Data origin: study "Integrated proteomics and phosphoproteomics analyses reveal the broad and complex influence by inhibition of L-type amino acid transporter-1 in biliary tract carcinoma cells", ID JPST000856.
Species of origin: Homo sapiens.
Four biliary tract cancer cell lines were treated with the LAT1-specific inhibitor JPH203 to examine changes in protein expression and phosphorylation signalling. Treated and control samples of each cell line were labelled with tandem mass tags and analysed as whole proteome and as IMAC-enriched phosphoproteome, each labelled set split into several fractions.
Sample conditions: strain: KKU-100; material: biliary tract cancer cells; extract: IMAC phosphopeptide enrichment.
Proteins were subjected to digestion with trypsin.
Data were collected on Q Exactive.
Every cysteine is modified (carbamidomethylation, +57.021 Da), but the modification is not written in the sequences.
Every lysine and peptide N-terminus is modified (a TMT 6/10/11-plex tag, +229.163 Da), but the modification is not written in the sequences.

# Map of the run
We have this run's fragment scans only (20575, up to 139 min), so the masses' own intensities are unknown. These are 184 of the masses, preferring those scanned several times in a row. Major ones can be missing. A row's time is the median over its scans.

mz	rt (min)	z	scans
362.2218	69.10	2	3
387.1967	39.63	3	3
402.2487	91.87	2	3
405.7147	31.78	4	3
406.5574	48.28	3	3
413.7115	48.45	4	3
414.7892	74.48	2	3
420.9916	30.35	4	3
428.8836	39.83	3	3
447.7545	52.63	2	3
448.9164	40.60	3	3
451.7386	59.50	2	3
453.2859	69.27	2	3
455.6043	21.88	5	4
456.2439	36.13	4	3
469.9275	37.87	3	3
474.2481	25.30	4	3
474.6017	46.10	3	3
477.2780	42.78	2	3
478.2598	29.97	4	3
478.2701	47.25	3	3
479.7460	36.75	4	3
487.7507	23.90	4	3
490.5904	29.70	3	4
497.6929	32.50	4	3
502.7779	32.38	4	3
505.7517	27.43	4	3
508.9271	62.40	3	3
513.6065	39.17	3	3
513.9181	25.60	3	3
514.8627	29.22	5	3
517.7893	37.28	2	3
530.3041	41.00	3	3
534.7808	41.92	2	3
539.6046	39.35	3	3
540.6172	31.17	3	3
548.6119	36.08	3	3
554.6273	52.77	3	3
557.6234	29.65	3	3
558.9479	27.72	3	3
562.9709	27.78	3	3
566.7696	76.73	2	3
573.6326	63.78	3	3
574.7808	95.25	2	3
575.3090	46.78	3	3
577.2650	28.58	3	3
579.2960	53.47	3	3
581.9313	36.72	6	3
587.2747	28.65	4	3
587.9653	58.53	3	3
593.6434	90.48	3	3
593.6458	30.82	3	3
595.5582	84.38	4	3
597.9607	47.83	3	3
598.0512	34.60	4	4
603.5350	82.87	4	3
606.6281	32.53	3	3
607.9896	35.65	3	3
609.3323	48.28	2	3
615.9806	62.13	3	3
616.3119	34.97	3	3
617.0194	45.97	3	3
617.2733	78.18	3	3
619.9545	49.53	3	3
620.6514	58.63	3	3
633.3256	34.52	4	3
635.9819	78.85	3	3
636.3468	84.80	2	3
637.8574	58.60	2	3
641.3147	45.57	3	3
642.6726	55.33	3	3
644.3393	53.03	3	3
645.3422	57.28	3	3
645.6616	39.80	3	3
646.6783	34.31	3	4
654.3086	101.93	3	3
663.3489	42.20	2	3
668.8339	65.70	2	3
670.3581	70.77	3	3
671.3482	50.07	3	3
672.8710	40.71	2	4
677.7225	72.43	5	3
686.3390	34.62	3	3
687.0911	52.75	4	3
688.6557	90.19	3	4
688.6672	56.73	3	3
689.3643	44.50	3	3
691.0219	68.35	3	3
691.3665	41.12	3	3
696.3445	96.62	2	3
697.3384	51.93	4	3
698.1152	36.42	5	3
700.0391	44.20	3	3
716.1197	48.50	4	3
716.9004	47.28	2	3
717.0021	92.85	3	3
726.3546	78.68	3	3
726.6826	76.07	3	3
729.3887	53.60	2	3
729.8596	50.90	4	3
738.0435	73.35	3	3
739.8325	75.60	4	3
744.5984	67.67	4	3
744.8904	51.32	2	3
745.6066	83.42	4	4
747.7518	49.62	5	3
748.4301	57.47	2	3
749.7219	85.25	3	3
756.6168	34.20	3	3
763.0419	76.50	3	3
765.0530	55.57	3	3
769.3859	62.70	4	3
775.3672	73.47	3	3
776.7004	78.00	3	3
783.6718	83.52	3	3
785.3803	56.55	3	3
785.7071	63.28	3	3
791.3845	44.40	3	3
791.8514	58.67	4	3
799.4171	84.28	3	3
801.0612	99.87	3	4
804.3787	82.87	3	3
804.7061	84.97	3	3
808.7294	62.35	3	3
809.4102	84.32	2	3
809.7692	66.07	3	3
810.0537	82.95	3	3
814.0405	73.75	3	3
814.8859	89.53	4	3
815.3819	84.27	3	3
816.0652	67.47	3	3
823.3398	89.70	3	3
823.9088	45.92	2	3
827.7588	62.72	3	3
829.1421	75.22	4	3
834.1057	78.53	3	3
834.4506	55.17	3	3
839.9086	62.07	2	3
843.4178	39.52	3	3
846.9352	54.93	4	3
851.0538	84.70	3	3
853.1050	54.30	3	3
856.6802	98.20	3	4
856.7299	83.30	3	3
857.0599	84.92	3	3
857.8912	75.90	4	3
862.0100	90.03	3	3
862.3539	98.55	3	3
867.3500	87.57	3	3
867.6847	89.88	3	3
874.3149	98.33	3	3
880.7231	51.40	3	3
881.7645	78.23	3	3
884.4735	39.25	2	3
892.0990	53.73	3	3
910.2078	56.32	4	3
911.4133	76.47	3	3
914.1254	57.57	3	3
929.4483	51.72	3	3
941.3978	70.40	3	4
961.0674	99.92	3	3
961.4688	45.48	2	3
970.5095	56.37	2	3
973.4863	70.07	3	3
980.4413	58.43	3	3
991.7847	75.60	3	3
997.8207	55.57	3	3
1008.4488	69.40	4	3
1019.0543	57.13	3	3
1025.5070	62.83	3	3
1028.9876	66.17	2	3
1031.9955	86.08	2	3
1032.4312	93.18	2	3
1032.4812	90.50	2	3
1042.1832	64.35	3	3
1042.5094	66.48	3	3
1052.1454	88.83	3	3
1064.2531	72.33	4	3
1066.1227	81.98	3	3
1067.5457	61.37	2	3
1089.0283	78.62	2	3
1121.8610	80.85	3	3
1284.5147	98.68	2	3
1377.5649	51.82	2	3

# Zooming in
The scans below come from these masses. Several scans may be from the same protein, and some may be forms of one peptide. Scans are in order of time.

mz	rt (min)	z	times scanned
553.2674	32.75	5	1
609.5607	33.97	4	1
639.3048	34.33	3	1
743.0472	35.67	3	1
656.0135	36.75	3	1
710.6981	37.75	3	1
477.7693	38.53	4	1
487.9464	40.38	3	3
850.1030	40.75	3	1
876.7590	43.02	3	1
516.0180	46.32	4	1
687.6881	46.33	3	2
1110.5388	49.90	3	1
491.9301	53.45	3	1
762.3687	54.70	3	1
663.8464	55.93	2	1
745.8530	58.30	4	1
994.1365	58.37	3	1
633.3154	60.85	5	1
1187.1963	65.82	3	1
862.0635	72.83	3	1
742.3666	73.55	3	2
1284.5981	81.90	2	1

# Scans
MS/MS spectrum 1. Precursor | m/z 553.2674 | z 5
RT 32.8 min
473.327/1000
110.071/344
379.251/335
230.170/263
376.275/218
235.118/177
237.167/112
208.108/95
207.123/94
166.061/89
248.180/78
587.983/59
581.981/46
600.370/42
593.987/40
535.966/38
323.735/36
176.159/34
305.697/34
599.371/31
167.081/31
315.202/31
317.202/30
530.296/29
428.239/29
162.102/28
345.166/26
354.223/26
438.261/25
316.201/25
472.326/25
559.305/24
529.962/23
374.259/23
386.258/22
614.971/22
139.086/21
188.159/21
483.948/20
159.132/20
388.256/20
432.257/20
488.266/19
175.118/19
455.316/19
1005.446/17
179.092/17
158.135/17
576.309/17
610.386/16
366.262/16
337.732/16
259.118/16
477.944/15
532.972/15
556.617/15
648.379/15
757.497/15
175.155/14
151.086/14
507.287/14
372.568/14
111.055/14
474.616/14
Fragment annotation: {"376.275": "y1 +K", "473.327": "y2 +P", "237.167": "y2²⁺", "610.386": "y3 +H", "305.697": "y3²⁺", "354.223": "y4²⁺ +P", "317.202": "b1 +S", "337.732": "b2²⁺ +K", "428.239": "b3²⁺ +T(+79.97)", "455.316": "y2-H2O", "757.497": "b3-H3PO4", "379.251": "b3-H3PO4²⁺", "207.123": "int. PH-CO", "235.118": "int. PH", "110.071": "imm. H", "230.170": "cleaved tag"}
Interpretation: SKT(+79.97)PSRQS(+79.97)HSSSS(+79.97)PHPK [15%] or SKT(+79.97)PSRQSHSS(+79.97)SS(+79.97)PHPK [10%] or SKT(+79.97)PSRQSHS(+79.97)SSS(+79.97)PHPK [10%] or SKT(+79.97)PS(+79.97)RQSHSSSS(+79.97)PHPK [10%] or other [55%]
Protein: Serine/arginine repetitive matrix protein 2 (SRRM2, Q9UQ35), if the peptide is right

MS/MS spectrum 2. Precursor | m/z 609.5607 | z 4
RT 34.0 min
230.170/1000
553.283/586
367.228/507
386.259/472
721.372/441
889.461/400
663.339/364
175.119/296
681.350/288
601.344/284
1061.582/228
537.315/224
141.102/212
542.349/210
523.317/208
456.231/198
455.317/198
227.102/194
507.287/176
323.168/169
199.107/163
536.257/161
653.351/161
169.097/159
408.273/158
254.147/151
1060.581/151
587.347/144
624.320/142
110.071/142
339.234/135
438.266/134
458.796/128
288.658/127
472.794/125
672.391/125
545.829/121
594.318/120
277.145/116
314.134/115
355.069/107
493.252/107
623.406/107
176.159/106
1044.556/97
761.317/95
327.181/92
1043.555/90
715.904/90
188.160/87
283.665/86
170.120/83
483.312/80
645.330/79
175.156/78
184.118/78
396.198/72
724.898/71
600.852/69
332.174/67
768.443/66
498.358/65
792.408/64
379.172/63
Fragment annotation: {"175.119": "y1 +R", "456.231": "y4 +GSH", "553.283": "y5 +P", "277.145": "y5²⁺", "624.320": "y6 +A", "721.372": "y7 +P", "792.408": "y8 +A", "889.461": "y9 +P", "672.391": "y11²⁺ +PK", "715.904": "y12²⁺ +S", "367.228": "b1 +H", "184.118": "b1²⁺", "438.266": "b2 +A", "536.257": "y5-NH3", "507.287": "b3-H3PO4", "254.147": "b3-H3PO4²⁺", "594.318": "b4-H3PO4", "681.350": "b5-H3PO4", "761.317": "b5-H2O", "724.898": "b10-H3PO4²⁺", "339.234": "a1", "314.134": "int. SPE", "323.168": "int. PAPG", "379.172": "int. PGSH", "542.349": "int. SPK", "623.406": "int. PKPA", "768.443": "int. PESPK", "110.071": "imm. H", "230.170": "cleaved tag"}
Interpretation: HAS(+79.97)SSPESPKPAPAPGSHR [75%] or HASSS(+79.97)PESPKPAPAPGSHR [20%]
Protein: Serine/arginine repetitive matrix protein 2 (SRRM2, Q9UQ35)

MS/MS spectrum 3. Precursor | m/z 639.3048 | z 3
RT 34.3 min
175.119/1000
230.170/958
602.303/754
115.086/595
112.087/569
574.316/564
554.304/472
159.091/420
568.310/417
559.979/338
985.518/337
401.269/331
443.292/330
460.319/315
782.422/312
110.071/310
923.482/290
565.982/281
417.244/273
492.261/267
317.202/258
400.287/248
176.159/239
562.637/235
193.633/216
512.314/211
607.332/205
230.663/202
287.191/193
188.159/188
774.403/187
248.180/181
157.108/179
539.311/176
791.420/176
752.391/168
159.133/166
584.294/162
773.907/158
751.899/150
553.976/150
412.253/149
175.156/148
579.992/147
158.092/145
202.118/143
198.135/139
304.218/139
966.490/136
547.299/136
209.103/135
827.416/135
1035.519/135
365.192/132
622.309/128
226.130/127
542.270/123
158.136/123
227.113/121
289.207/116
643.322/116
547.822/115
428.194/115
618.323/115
Fragment annotation: {"175.119": "y1 +R", "602.303": "y5", "492.261": "y8²⁺ +PQR", "287.191": "b1 +G", "443.292": "b2 +R", "157.108": "y1-H2O", "158.092": "y1-NH3", "584.294": "y5-H2O", "966.490": "y8-NH3", "512.314": "b3-H3PO4", "428.194": "int. PGWS", "112.087": "imm. R-NH3", "159.091": "imm. W", "230.170": "cleaved tag"}
Interpretation: GRS(+79.97)RS(+79.97)PQRPGWSR [98%]
Protein: Serine/arginine repetitive matrix protein 2 (SRRM2, Q9UQ35)

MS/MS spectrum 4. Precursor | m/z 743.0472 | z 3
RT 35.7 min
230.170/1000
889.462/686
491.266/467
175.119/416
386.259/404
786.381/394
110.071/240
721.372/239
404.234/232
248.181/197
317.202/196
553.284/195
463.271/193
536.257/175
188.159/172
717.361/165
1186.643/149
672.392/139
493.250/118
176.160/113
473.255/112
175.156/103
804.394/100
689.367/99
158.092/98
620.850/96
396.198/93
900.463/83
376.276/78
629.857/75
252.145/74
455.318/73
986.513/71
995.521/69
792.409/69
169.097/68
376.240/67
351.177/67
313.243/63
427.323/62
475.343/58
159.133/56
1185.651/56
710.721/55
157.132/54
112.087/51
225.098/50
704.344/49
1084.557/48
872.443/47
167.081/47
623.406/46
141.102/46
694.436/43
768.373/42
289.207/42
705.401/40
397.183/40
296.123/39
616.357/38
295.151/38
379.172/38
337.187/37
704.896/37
Fragment annotation: {"175.119": "y1 +R", "553.284": "y5", "721.372": "y7 +PA", "792.409": "y8 +A", "889.462": "y9 +P", "672.392": "y11²⁺ +PK", "317.202": "b1 +S", "404.234": "b2 +S", "491.266": "b3 +S", "717.361": "b5 +PE", "158.092": "y1-NH3", "295.151": "y2-NH3", "536.257": "y5-NH3", "704.344": "y7-NH3", "872.443": "y9-NH3", "473.255": "b3-H2O", "786.381": "b6-H3PO4", "620.850": "b8-H3PO4²⁺", "704.896": "b10-H3PO4²⁺", "289.207": "a1", "376.240": "a2", "463.271": "a3", "689.367": "a5", "141.102": "int. PA-CO", "169.097": "int. PA", "225.098": "int. SH", "337.187": "int. PAPA", "379.172": "int. PGSH", "427.323": "int. PK-CO", "455.318": "int. PK", "623.406": "int. PKPA", "110.071": "imm. H", "112.087": "imm. R-NH3", "230.170": "cleaved tag", "705.401": "b10-H3PO4²⁺ 13C"}
Interpretation: SSSPES(+79.97)PKPAPAPGSHR [99%]
Protein: Serine/arginine repetitive matrix protein 2 (SRRM2, Q9UQ35)

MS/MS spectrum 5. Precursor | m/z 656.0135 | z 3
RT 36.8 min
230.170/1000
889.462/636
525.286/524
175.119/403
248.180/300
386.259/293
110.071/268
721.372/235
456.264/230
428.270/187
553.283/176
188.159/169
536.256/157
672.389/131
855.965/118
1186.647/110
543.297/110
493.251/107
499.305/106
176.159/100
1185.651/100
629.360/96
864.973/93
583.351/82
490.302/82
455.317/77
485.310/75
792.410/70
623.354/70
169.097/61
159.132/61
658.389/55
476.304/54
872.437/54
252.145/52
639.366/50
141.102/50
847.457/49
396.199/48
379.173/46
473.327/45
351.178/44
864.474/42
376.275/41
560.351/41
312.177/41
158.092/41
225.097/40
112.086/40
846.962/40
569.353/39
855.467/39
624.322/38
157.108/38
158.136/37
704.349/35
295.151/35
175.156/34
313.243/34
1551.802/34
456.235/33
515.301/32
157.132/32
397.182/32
Against scan 4, this peptide measures about 261.10 Da lighter. Recurring here: that scan's y1, y5, y7, y8, y9 and y11²⁺. Moved by the same mass: scan 4's b5 to 456.264 (b2 here).
Fragment annotation: {"175.119": "y1 +R", "312.177": "y2 +H", "456.235": "y4 +GS", "553.283": "y5 +P", "624.322": "y6 +A", "721.372": "y7 +P", "792.410": "y8 +A", "889.462": "y9 +P", "672.389": "y11²⁺ +PK", "456.264": "b2 +PE", "157.108": "y1-H2O", "158.092": "y1-NH3", "295.151": "y2-NH3", "536.256": "y5-NH3", "704.349": "y7-NH3", "872.437": "y9-NH3", "525.286": "b3-H3PO4", "490.302": "b5-H3PO4²⁺", "658.389": "b9-H3PO4²⁺", "428.270": "a2", "623.354": "p-H3PO4³⁺", "141.102": "int. PA-CO", "169.097": "int. PA", "225.097": "int. SH", "379.173": "int. PGSH", "455.317": "int. PK", "110.071": "imm. H", "112.086": "imm. R-NH3", "230.170": "cleaved tag"}
Interpretation: PES(+79.97)PKPAPAPGSHR [99%]
Protein: Serine/arginine repetitive matrix protein 2 (SRRM2, Q9UQ35)

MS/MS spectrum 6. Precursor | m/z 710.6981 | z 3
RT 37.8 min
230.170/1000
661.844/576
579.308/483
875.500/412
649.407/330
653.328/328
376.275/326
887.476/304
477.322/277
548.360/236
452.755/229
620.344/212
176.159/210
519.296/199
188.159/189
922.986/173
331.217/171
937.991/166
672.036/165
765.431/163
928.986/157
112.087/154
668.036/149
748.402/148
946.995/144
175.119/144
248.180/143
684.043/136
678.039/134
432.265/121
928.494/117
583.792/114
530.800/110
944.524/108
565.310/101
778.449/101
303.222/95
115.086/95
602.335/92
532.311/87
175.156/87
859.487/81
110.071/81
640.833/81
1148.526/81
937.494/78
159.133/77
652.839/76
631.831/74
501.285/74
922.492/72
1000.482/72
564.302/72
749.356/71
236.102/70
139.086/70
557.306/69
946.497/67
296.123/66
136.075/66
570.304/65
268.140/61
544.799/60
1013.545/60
Fragment annotation: {"376.275": "y1 +K", "477.322": "y2 +T", "548.360": "y3 +A", "649.407": "y4 +T", "778.449": "y5 +E", "875.500": "y6 +P", "331.217": "b1 +T", "432.265": "b2 +T", "519.296": "b3 +S", "620.344": "b4 +T", "748.402": "b5 +Q", "452.755": "b6²⁺ +R", "501.285": "b7²⁺ +P", "544.799": "b8²⁺ +S", "944.524": "y7-H3PO4", "602.335": "b4-H2O", "887.476": "b6-NH3", "579.308": "b9-H3PO4²⁺", "303.222": "a1", "678.039": "p-H3PO4³⁺", "112.087": "imm. R-NH3", "230.170": "cleaved tag"}
Interpretation: TTSTQRPSS(+79.97)PETATK [98%]
Protein: Serine/arginine repetitive matrix protein 2 (SRRM2, Q9UQ35)

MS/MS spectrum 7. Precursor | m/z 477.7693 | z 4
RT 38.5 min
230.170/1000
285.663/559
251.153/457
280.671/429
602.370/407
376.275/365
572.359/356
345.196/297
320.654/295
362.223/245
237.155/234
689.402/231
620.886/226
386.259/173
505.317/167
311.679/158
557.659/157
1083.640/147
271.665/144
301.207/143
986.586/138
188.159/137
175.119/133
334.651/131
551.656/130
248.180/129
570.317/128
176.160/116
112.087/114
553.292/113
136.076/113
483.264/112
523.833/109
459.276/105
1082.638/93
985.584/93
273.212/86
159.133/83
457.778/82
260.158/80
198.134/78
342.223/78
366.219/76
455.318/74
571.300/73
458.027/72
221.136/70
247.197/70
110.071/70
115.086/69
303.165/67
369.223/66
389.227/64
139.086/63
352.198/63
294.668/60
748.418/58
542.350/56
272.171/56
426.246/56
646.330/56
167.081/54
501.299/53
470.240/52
Fragment annotation: {"376.275": "y1 +K", "505.317": "y2 +E", "602.370": "y3 +P", "689.402": "y4 +S", "523.833": "y5²⁺ +K", "572.359": "y6²⁺ +P", "620.886": "y7²⁺ +P", "345.196": "b1 +D", "501.299": "b2 +R", "251.153": "b2²⁺", "334.651": "b3²⁺ +S(+79.97)", "570.317": "b3-H3PO4", "285.663": "b3-H3PO4²⁺", "542.350": "int. PKS", "112.087": "imm. R-NH3", "230.170": "cleaved tag"}
Interpretation: DRS(+79.97)PPKSPEK [99%]
Protein: Serine/arginine repetitive matrix protein 2 (SRRM2, Q9UQ35)

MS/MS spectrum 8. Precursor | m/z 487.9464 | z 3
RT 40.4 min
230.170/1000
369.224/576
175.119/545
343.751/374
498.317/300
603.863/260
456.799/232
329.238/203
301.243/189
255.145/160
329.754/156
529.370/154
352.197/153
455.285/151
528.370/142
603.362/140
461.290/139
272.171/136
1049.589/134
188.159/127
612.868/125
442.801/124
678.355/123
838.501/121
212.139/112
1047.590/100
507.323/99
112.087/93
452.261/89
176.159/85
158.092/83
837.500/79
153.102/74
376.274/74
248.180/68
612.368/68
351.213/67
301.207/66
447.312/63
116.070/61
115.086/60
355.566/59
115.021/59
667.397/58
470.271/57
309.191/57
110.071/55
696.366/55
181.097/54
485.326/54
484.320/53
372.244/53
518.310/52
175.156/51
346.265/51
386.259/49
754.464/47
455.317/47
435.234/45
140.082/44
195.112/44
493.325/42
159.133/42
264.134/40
Fragment annotation: {"175.119": "y1 +R", "272.171": "y2 +P", "369.224": "y3 +P", "329.238": "b1 +V", "343.751": "b2²⁺ +K", "456.799": "b4²⁺ +PE", "158.092": "y1-NH3", "255.145": "y2-NH3", "351.213": "y3-H2O", "352.197": "y3-NH3", "452.261": "y4-H3PO4", "678.355": "y6-H3PO4", "518.310": "y7-H3PO4²⁺", "498.317": "b5-H3PO4²⁺", "301.243": "a1", "455.285": "p-H3PO4³⁺", "195.112": "int. PP", "455.317": "int. KP", "112.087": "imm. R-NH3", "230.170": "cleaved tag"}
Interpretation: VKPET(+79.97)PPR [99%]
Protein: Serine/arginine repetitive matrix protein 2 (SRRM2, Q9UQ35)

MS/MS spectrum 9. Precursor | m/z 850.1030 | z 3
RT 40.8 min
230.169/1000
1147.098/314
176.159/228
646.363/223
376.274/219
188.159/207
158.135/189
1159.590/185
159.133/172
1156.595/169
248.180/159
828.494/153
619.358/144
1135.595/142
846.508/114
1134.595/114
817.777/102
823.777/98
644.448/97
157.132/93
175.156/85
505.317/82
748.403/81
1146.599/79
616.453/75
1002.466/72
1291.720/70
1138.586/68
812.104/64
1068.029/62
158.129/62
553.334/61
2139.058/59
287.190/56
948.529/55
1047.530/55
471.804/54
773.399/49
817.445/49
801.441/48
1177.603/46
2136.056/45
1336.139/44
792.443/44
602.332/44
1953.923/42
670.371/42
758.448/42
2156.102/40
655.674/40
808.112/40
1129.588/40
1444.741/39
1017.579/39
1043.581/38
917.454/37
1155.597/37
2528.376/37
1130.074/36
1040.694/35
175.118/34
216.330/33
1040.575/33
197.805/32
Fragment annotation: {"376.274": "y1 +K", "505.317": "y2 +E", "619.358": "y3 +N", "748.403": "y4 +E", "553.334": "y5²⁺ +K", "1291.720": "y7 +GE", "646.363": "y7²⁺", "287.190": "b1 +G", "644.448": "b2 +K", "846.508": "b4 +SD", "602.332": "y3-NH3", "828.494": "b4-H2O", "1159.590": "b7-H3PO4", "616.453": "a2", "817.445": "p-H3PO4³⁺", "230.169": "cleaved tag", "817.777": "p-H3PO4³⁺ 13C"}
Interpretation: GKSDS(+79.97)EDGEKENEK [90%] or GKS(+79.97)DSEDGEKENEK [5%]
Protein: AP-3 complex subunit beta-1 (AP3B1, O00203)

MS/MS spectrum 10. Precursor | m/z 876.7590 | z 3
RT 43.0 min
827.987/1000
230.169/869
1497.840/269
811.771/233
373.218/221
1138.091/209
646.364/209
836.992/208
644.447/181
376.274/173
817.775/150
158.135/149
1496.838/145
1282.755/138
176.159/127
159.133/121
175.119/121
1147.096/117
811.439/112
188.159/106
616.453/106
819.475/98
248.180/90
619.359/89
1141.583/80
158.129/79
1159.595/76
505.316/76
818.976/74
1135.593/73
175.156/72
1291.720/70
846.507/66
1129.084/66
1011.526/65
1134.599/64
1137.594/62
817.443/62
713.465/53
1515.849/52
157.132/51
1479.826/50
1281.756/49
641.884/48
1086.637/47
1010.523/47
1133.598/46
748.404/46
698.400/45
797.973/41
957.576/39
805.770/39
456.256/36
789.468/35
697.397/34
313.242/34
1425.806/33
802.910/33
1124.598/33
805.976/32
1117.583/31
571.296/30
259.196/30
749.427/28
Compared with scan 9, the neutral mass is about 79.97 Da heavier. Shared peaks include scan 9's b2, y1, y2, y3, y4, y7 and y7²⁺.
Fragment annotation: {"376.274": "y1 +K", "505.316": "y2 +E", "619.359": "y3 +N", "748.404": "y4 +E", "1291.720": "y7 +GEK", "646.364": "y7²⁺", "644.447": "b2 +GK", "811.439": "b3 +S(+79.97)", "802.910": "y10-H3PO4²⁺", "713.465": "b3-H3PO4", "259.196": "a1", "616.453": "a2", "230.169": "cleaved tag"}
Interpretation: GKS(+79.97)DS(+79.97)EDGEKENEK [99%]
Protein: AP-3 complex subunit beta-1 (AP3B1, O00203)

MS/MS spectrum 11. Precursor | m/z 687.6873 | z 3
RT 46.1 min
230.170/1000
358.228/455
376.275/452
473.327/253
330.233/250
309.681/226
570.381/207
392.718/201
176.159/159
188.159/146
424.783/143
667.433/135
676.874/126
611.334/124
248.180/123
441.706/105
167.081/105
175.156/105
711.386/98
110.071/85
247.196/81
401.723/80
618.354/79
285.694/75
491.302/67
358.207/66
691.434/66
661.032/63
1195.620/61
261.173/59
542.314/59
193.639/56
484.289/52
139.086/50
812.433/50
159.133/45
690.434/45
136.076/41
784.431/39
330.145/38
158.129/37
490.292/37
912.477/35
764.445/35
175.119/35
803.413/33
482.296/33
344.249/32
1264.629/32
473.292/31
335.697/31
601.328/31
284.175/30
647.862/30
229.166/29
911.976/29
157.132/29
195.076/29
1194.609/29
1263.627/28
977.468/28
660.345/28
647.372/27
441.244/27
Fragment annotation: {"376.275": "y1 +K", "491.302": "y2 +D", "424.783": "y3²⁺ +K", "482.296": "y4²⁺ +D", "676.874": "y7²⁺ +PYE", "358.228": "b1 +Q", "542.314": "b3 +PS", "473.292": "y2-H2O", "711.386": "y8-H3PO4²⁺", "611.334": "b4-H3PO4", "330.233": "a1", "977.468": "int. PYEDKD", "136.076": "imm. Y", "230.170": "cleaved tag"}
Interpretation: QPSS(+79.97)PYEDKDK [99%]
Protein: Serine/arginine repetitive matrix protein 2 (SRRM2, Q9UQ35)

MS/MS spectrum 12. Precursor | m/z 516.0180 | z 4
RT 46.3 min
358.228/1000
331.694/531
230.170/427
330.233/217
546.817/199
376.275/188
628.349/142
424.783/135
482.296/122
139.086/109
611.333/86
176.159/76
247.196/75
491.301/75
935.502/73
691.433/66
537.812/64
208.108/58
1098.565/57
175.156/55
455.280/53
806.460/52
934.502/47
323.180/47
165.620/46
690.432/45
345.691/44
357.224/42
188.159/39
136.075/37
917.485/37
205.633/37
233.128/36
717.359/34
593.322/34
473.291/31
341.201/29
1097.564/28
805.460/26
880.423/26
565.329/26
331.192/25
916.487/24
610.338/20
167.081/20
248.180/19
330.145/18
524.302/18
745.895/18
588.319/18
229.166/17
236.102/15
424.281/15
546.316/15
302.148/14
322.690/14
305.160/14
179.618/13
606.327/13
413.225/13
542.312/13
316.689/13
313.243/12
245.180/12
Same neutral mass as scan 11, in a different charge state and at about the same time. The peaks in common include scan 11's b1, b3, y1, y2, y3²⁺ and y4²⁺.
Fragment annotation: {"376.275": "y1 +K", "491.301": "y2 +D", "424.783": "y3²⁺ +K", "482.296": "y4²⁺ +D", "546.817": "y5²⁺ +E", "628.349": "y6²⁺ +Y", "358.228": "b1 +Q", "455.280": "b2 +P", "542.312": "b3 +S", "473.291": "y2-H2O", "537.812": "y5-H2O²⁺", "524.302": "b3-H2O", "611.333": "b4-H3PO4", "330.233": "a1", "588.319": "int. DKD", "717.359": "int. EDKD", "136.075": "imm. Y", "230.170": "cleaved tag"}
Interpretation: QPSS(+79.97)PYEDKDK [95%]
Protein: Serine/arginine repetitive matrix protein 2 (SRRM2, Q9UQ35)

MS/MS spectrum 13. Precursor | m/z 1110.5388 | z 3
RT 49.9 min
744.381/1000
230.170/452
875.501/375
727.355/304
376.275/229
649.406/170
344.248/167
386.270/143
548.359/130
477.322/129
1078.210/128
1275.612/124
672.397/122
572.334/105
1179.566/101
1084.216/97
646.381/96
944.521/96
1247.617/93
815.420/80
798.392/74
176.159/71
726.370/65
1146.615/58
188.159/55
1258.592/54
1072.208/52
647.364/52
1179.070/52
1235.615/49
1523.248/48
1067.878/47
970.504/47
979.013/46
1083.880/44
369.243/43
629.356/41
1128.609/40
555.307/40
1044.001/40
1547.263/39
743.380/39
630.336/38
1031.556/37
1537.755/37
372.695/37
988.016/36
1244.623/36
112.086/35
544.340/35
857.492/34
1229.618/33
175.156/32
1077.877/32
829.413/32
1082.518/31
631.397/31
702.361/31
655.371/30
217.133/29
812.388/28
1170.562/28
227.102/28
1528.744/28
Compared with scan 6, this peptide measures about 1199.52 Da heavier. Shared peaks include that scan's y1, y2, y3, y4 and y6.
Fragment annotation: {"376.275": "y1 +K", "477.322": "y2 +T", "548.359": "y3 +A", "649.406": "y4 +T", "875.501": "y6 +PE", "386.270": "b1 +R", "572.334": "b3 +GE", "629.356": "b4 +G", "744.381": "b5 +D", "372.695": "b5²⁺", "815.420": "b6 +A", "1275.612": "b10", "631.397": "y4-H2O", "857.492": "y6-H2O", "944.521": "y7-H3PO4", "1031.556": "y8-H3PO4", "1128.609": "y9-H3PO4", "979.013": "y17-H3PO4²⁺", "1244.623": "y22-H3PO4²⁺", "555.307": "b3-NH3", "726.370": "b5-H2O", "727.355": "b5-NH3", "798.392": "b6-NH3", "1258.592": "b10-NH3", "1044.001": "b18-NH3²⁺", "1179.070": "b21-H3PO4²⁺", "544.340": "a3", "1247.617": "a10", "1077.877": "p-H3PO4³⁺", "227.102": "int. EP", "112.086": "imm. R-NH3", "230.170": "cleaved tag", "1179.566": "b21-H3PO4²⁺ 13C"}
Interpretation: RGEGDAPFSEPGTTSTQRPSS(+79.97)PETATK [80%] or other [20%]
Protein: Serine/arginine repetitive matrix protein 2 (SRRM2, Q9UQ35), if the peptide is right

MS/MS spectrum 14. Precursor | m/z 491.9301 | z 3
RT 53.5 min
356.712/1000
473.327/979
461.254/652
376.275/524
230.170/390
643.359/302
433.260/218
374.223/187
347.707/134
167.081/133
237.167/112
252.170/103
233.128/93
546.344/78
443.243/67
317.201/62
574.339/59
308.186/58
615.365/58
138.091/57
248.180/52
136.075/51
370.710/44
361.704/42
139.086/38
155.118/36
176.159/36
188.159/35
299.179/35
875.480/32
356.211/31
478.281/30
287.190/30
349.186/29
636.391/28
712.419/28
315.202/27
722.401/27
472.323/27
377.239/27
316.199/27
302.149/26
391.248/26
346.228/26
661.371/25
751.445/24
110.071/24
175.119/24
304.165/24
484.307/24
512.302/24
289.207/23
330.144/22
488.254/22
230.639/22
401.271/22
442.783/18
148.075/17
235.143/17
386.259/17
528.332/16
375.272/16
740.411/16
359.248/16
Fragment annotation: {"376.275": "y1 +K", "473.327": "y2 +P", "237.167": "y2²⁺", "636.391": "y3 +Y", "317.201": "b1 +S", "374.223": "b2 +G", "461.254": "b3 +S", "574.339": "b4 +I", "359.248": "y1-NH3", "356.211": "b2-H2O", "443.243": "b3-H2O", "643.359": "b5-H3PO4", "740.411": "b6-H3PO4", "289.207": "a1", "346.228": "a2", "433.260": "a3", "546.344": "a4", "136.075": "imm. Y", "230.170": "cleaved tag"}
Interpretation: SGSIS(+79.97)PYPK [98%]
Protein: Serine/arginine repetitive matrix protein 2 (SRRM2, Q9UQ35)

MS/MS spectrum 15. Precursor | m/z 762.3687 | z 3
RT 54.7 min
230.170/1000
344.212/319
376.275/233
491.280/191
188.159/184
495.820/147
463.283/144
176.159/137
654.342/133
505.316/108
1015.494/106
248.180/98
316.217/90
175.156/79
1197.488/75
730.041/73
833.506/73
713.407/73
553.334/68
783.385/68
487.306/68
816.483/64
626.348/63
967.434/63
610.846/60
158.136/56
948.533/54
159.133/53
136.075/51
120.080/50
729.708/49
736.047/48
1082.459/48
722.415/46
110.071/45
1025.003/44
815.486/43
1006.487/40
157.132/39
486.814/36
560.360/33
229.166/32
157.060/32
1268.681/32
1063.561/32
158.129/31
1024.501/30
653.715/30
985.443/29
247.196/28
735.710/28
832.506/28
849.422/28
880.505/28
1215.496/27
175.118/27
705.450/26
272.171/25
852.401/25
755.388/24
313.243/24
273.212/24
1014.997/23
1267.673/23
Fragment annotation: {"376.275": "y1 +K", "505.316": "y2 +E", "495.820": "y4²⁺ +QK", "553.334": "y5²⁺ +D", "610.846": "y6²⁺ +D", "344.212": "b1 +N", "491.280": "b2 +F", "654.342": "b3 +Y", "783.385": "b4 +E", "487.306": "y2-H2O", "486.814": "y4-H2O²⁺", "852.401": "b5-H3PO4", "967.434": "b6-H3PO4", "1082.459": "b7-H3PO4", "1197.488": "b8-H3PO4", "316.217": "a1", "463.283": "a2", "626.348": "a3", "755.388": "a4", "729.708": "p-H3PO4³⁺", "120.080": "imm. F", "136.075": "imm. Y", "230.170": "cleaved tag", "730.041": "p-H3PO4³⁺ 13C"}
Interpretation: NFYES(+79.97)DDDQKEK [99%]
Protein: AP-3 complex subunit beta-1 (AP3B1, O00203)

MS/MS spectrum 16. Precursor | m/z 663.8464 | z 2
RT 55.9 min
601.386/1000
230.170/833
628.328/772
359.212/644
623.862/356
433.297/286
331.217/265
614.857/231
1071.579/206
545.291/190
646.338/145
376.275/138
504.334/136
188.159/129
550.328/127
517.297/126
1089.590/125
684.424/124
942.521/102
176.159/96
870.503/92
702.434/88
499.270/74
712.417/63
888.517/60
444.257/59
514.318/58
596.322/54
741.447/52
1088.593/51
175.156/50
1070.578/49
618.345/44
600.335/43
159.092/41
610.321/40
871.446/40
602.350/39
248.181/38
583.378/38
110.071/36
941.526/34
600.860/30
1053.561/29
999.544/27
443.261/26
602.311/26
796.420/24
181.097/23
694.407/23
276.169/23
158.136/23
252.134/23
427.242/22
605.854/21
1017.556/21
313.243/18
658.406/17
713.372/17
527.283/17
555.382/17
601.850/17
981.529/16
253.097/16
Fragment annotation: {"376.275": "y1 +K", "433.297": "y2 +G", "504.334": "y3 +A", "601.386": "y4 +P", "359.212": "b1 +E", "545.291": "b2 +W", "583.378": "y4-H2O", "684.424": "y5-H3PO4", "870.503": "y6-H3PO4", "527.283": "b2-H2O", "628.328": "b3-H3PO4", "796.420": "b5-H3PO4", "331.217": "a1", "517.297": "a2", "614.857": "p-H3PO4²⁺", "159.092": "imm. W", "230.170": "cleaved tag"}
Interpretation: EWT(+79.97)PAGK [99%]
Protein: AP-3 complex subunit beta-1 (AP3B1, O00203)

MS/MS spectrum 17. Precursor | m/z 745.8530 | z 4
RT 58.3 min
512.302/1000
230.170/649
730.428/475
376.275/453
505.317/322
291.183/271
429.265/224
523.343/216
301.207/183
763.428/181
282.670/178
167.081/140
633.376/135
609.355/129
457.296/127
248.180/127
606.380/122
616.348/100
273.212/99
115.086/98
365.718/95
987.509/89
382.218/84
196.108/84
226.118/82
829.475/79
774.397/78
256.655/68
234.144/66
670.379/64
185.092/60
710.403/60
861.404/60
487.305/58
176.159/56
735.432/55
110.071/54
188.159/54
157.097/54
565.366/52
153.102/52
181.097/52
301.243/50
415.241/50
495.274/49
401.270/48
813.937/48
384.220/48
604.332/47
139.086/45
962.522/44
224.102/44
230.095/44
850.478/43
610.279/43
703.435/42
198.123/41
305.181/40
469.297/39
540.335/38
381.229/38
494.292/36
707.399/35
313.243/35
Fragment annotation: {"376.275": "y1 +K", "505.317": "y2 +E", "633.376": "y3 +Q", "730.428": "y4 +P", "365.718": "y4²⁺", "987.509": "y6 +PC", "301.207": "b1 +A", "429.265": "b2 +Q", "610.279": "b3 +T(+79.97)", "861.404": "b6 +PPG", "487.305": "y2-H2O", "616.348": "y3-NH3", "707.399": "y8-H3PO4²⁺", "512.302": "b3-H3PO4", "609.355": "b4-H3PO4", "763.428": "b6-H3PO4", "273.212": "a1", "401.270": "a2", "198.123": "int. PQ-CO", "226.118": "int. PQ", "230.170": "cleaved tag"}
Interpretation: AQT(+79.97)PPGPS(+79.97)LSGSKS(+79.97)PCPQEK [30%] or AQT(+79.97)PPGPSLSGS(+79.97)KS(+79.97)PCPQEK [30%] or AQT(+79.97)PPGPSLS(+79.97)GSKS(+79.97)PCPQEK [30%]
Protein: Serine/arginine repetitive matrix protein 2 (SRRM2, Q9UQ35)

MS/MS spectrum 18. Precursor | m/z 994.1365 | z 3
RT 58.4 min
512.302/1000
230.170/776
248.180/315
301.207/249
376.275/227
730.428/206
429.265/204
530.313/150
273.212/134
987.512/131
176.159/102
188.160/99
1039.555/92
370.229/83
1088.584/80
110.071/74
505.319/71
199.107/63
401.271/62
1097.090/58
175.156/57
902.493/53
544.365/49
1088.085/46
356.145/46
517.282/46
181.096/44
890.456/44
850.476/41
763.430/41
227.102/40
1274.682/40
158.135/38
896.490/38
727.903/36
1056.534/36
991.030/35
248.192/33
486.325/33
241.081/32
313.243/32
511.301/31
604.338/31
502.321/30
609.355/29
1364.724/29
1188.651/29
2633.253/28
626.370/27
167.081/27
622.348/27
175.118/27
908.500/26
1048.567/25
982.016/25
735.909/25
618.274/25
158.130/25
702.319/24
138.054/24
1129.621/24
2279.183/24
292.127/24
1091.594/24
Fragment annotation: {"376.275": "y1 +K", "505.319": "y2 +E", "730.428": "y4 +PQ", "890.456": "y5 +C", "987.512": "y6 +P", "301.207": "b1 +A", "429.265": "b2 +Q", "1056.534": "y7-H3PO4", "512.302": "b3-H3PO4", "609.355": "b4-H3PO4", "763.430": "b6-H3PO4", "273.212": "a1", "401.271": "a2", "502.321": "int. GSK", "230.170": "cleaved tag"}
Interpretation: AQT(+79.97)PPGPS(+79.97)LSGSKS(+79.97)PCPQEK [25%] or AQT(+79.97)PPGPSLS(+79.97)GSKS(+79.97)PCPQEK [20%] or AQT(+79.97)PPGPSLSGS(+79.97)KS(+79.97)PCPQEK [15%] or AQTPPGPS(+79.97)LS(+79.97)GSKS(+79.97)PCPQEK [10%] or other [30%]
Protein: Serine/arginine repetitive matrix protein 2 (SRRM2, Q9UQ35), if the peptide is right

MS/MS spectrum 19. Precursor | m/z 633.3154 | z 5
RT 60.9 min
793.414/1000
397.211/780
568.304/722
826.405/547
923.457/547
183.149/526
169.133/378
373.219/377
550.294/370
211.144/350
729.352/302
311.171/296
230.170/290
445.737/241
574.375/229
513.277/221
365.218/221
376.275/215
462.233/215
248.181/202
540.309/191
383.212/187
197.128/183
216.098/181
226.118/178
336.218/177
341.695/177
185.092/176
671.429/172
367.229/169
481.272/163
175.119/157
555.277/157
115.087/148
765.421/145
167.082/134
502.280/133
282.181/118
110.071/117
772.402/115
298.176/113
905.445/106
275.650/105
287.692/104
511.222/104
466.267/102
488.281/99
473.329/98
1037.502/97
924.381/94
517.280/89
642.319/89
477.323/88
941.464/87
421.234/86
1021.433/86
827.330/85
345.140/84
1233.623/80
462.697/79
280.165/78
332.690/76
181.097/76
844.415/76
Fragment annotation: {"175.119": "y1 +R", "373.219": "y3 +PT", "827.330": "y7", "924.381": "y8 +P", "462.697": "y8²⁺", "1021.433": "y9 +P", "511.222": "y9²⁺", "367.229": "b1 +H", "481.272": "b3 +GG", "568.304": "b4 +S", "793.414": "b6 +PQ", "397.211": "b6²⁺", "445.737": "b7²⁺ +P", "502.280": "b8²⁺ +L", "513.277": "y5-H3PO4", "642.319": "y6-H3PO4", "729.352": "y7-H3PO4", "826.405": "y8-H3PO4", "923.457": "y9-H3PO4", "462.233": "y9-H3PO4²⁺", "1037.502": "y10-H3PO4", "1233.623": "y12-H3PO4", "550.294": "b4-H2O", "275.650": "b4-H2O²⁺", "540.309": "a4", "765.421": "a6", "167.082": "int. SP-H2O", "169.133": "int. PV-CO", "183.149": "int. PL-CO", "185.092": "int. SP", "197.128": "int. PV", "211.144": "int. PL", "216.098": "int. SQ", "226.118": "int. PQ", "280.165": "int. PLS-H2O", "282.181": "int. PLA", "298.176": "int. PLS", "311.171": "int. PVN", "345.140": "int. SQE", "555.277": "int. PLSQE", "110.071": "imm. H", "230.170": "cleaved tag"}
Interpretation: HGGSPQPLATTPLSQEPVNPPSEAS(+79.97)PTR picked at isotope +1 [99%]
Protein: Serine/arginine repetitive matrix protein 2 (SRRM2, Q9UQ35)

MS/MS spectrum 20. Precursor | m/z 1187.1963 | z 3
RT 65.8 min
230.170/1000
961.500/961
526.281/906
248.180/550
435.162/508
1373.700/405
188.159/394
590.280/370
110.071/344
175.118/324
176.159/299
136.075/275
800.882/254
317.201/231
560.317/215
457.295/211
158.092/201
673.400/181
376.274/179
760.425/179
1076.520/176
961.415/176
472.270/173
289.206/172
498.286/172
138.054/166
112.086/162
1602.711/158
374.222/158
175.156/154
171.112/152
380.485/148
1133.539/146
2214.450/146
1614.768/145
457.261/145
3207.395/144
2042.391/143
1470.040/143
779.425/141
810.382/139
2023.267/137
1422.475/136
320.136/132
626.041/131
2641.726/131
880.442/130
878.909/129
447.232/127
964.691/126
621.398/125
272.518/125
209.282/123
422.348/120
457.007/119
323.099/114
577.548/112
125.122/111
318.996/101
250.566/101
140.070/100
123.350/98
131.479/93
Fragment annotation: {"175.118": "y1 +R", "447.232": "y4 +GQS", "560.317": "y5 +L", "673.400": "y6 +L", "760.425": "y7 +S", "961.500": "y9 +SN", "1076.520": "y10 +D", "1373.700": "y13 +PTV", "317.201": "b1 +S", "374.222": "b2 +G", "158.092": "y1-NH3", "457.261": "b3-CH4SO", "590.280": "b4-H3PO4", "289.206": "a1", "112.086": "imm. R-NH3", "136.075": "imm. Y", "230.170": "cleaved tag"}
Interpretation: SGM(+15.99)S(+79.97)PEQSRFQSDSSSYPTVDSNSLLGQSR [80%] or other [20%]
Protein: Serine/arginine repetitive matrix protein 2 (SRRM2, Q9UQ35), if the peptide is right

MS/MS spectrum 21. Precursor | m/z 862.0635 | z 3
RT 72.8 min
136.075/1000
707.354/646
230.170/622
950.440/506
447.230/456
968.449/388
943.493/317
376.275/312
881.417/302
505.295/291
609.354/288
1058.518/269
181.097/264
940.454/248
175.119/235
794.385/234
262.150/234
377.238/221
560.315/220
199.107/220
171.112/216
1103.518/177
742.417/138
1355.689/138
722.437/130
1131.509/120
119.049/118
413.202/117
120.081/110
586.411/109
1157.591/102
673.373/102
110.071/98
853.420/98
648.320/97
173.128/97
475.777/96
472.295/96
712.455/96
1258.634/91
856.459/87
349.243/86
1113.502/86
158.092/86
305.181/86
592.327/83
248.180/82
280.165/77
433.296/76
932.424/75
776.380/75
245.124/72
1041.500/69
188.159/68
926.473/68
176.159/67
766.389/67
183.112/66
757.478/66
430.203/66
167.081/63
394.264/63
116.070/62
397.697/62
Fragment annotation: {"175.119": "y1 +R", "262.150": "y2 +S", "447.230": "y4 +GQ", "560.315": "y5 +L", "377.238": "b1 +F", "505.295": "b2 +Q", "592.327": "b3 +S", "707.354": "b4 +D", "794.385": "b5 +S", "881.417": "b6 +S", "968.449": "b7 +S", "1131.509": "b8 +Y", "158.092": "y1-NH3", "245.124": "y2-NH3", "430.203": "y4-NH3", "742.417": "y7-H3PO4", "856.459": "y8-H3PO4", "943.493": "y9-H3PO4", "1058.518": "y10-H3PO4", "1157.591": "y11-H3PO4", "1258.634": "y12-H3PO4", "1355.689": "y13-H3PO4", "776.380": "b5-H2O", "950.440": "b7-H2O", "1113.502": "b8-H2O", "349.243": "a1", "766.389": "a5", "853.420": "a6", "940.454": "a7", "1103.518": "a8", "171.112": "int. LG", "181.097": "int. PT-H2O", "199.107": "int. PT", "413.202": "int. PTVD", "120.081": "imm. F", "136.075": "imm. Y", "230.170": "cleaved tag"}
Interpretation: FQSDSSSYPTVDSNS(+79.97)LLGQSR [98%]
Protein: Serine/arginine repetitive matrix protein 2 (SRRM2, Q9UQ35)

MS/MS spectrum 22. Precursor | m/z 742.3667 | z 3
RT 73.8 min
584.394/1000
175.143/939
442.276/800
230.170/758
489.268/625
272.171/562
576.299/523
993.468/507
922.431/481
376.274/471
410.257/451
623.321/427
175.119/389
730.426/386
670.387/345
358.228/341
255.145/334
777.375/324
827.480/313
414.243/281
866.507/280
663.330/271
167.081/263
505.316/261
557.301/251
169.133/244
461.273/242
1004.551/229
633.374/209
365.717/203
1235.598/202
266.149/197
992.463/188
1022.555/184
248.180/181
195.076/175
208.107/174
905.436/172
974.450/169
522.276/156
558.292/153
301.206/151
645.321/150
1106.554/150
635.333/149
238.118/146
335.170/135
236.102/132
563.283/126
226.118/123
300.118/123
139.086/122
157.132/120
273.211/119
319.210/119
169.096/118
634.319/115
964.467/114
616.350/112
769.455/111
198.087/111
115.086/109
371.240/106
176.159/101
Fragment annotation: {"175.119": "y1 +R", "272.171": "y2 +P", "371.240": "y3 +V", "442.276": "y4 +A", "557.301": "y5 +D", "670.387": "y6 +L", "769.455": "y7 +V", "866.507": "y8 +P", "301.206": "b1 +A", "358.228": "b2 +G", "489.268": "b3 +M", "576.299": "b4 +S", "663.330": "b5 +S", "777.375": "b6 +N", "905.436": "b7 +Q", "992.463": "b8 +S", "255.145": "y2-NH3", "1022.555": "y10-H3PO4", "558.292": "b4-H2O", "645.321": "b5-H2O", "974.450": "b8-H2O", "273.211": "a1", "461.273": "a3", "635.333": "a5", "964.467": "a8", "230.170": "cleaved tag"}
Interpretation: AGMSSNQSISS(+79.97)PVLDAVPR [75%] or AGMSSNQSIS(+79.97)SPVLDAVPR [25%]
Protein: Serine/arginine repetitive matrix protein 2 (SRRM2, Q9UQ35)

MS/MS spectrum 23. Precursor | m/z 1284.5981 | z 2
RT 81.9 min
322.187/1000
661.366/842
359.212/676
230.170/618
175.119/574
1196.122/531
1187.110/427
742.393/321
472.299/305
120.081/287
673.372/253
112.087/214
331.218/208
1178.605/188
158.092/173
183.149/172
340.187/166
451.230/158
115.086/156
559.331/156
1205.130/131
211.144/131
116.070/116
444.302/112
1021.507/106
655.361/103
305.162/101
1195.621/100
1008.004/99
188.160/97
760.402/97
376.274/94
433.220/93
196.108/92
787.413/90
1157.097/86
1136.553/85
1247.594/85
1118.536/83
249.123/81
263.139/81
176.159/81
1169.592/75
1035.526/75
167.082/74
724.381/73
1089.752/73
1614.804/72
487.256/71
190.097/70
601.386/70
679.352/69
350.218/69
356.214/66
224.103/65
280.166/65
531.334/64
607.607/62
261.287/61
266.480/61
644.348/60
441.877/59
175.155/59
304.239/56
Fragment annotation: {"175.119": "y1 +R", "322.187": "y2 +F", "451.230": "y3 +E", "661.366": "y5 +PL", "359.212": "b1 +E", "472.299": "b2 +L", "559.331": "b3 +S", "673.372": "b4 +N", "158.092": "y1-NH3", "305.162": "y2-NH3", "433.220": "y3-H2O", "787.413": "y7-H3PO4", "1021.507": "y9-H3PO4", "655.361": "b4-H2O", "742.393": "b5-H3PO4", "331.218": "a1", "444.302": "a2", "531.334": "a3", "183.149": "int. PL-CO", "211.144": "int. PL", "340.187": "int. PLE", "487.256": "int. PLEF", "112.087": "imm. R-NH3", "120.081": "imm. F", "230.170": "cleaved tag"}
Interpretation: ELSNS(+79.97)PLRENSFGS(+79.97)PLEFR [75%] or ELSNSPLRENS(+79.97)FGS(+79.97)PLEFR [15%]
Protein: Serine/arginine repetitive matrix protein 2 (SRRM2, Q9UQ35)

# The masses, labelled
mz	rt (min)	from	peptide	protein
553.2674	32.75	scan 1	SKT(+79.97)PSRQS(+79.97)HSSSS(+79.97)PHPK (only a guess)	SRRM2, if the peptide is right
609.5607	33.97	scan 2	HAS(+79.97)SSPESPKPAPAPGSHR (site uncertain)	SRRM2
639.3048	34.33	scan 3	GRS(+79.97)RS(+79.97)PQRPGWSR	SRRM2
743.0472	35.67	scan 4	SSSPES(+79.97)PKPAPAPGSHR	SRRM2
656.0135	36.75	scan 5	PES(+79.97)PKPAPAPGSHR	SRRM2
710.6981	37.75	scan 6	TTSTQRPSS(+79.97)PETATK	SRRM2
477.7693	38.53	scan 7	DRS(+79.97)PPKSPEK	SRRM2
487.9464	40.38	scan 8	VKPET(+79.97)PPR	SRRM2
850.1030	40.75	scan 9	GKSDS(+79.97)EDGEKENEK (site uncertain)	AP3B1
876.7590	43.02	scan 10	GKS(+79.97)DS(+79.97)EDGEKENEK	AP3B1
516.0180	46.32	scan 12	QPSS(+79.97)PYEDKDK	SRRM2
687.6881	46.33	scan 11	QPSS(+79.97)PYEDKDK	SRRM2
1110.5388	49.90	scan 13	RGEGDAPFSEPGTTSTQRPSS(+79.97)PETATK (uncertain)	SRRM2, if the peptide is right
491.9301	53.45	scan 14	SGSIS(+79.97)PYPK	SRRM2
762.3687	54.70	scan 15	NFYES(+79.97)DDDQKEK	AP3B1
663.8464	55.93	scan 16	EWT(+79.97)PAGK	AP3B1
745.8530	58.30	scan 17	AQT(+79.97)PPGPS(+79.97)LSGSKS(+79.97)PCPQEK (site uncertain)	SRRM2
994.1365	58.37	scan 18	AQT(+79.97)PPGPS(+79.97)LSGSKS(+79.97)PCPQEK (only a guess)	SRRM2, if the peptide is right
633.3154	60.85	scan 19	HGGSPQPLATTPLSQEPVNPPSEAS(+79.97)PTR picked at isotope +1	SRRM2
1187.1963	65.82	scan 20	SGM(+15.99)S(+79.97)PEQSRFQSDSSSYPTVDSNSLLGQSR (uncertain)	SRRM2, if the peptide is right
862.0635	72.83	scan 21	FQSDSSSYPTVDSNS(+79.97)LLGQSR	SRRM2
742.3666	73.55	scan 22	AGMSSNQSISS(+79.97)PVLDAVPR (site uncertain)	SRRM2
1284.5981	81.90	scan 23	ELSNS(+79.97)PLRENSFGS(+79.97)PLEFR (site uncertain)	SRRM2

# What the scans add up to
- Scans 2, 3, 4, 5, 6, 7, 8, 11, 12, 14, 17, 19, 21, 22 and 23: 14 peptides of Serine/arginine repetitive matrix protein 2 (SRRM2, Q9UQ35). These scans cover residues 315-340, 374-411, 433-451, 532-544, 979-986, 990-998, 1001-1020, 1138-1158, 1316-1334 and 1394-1412 of its 2752 residues. Scans 1, 13, 18 and 20 may belong here too.
- Scans 9, 10, 15 and 16: 3 peptides of AP-3 complex subunit beta-1 (AP3B1, O00203). These scans cover residues 272-283, 659-665 and 748-761 of its 1094 residues.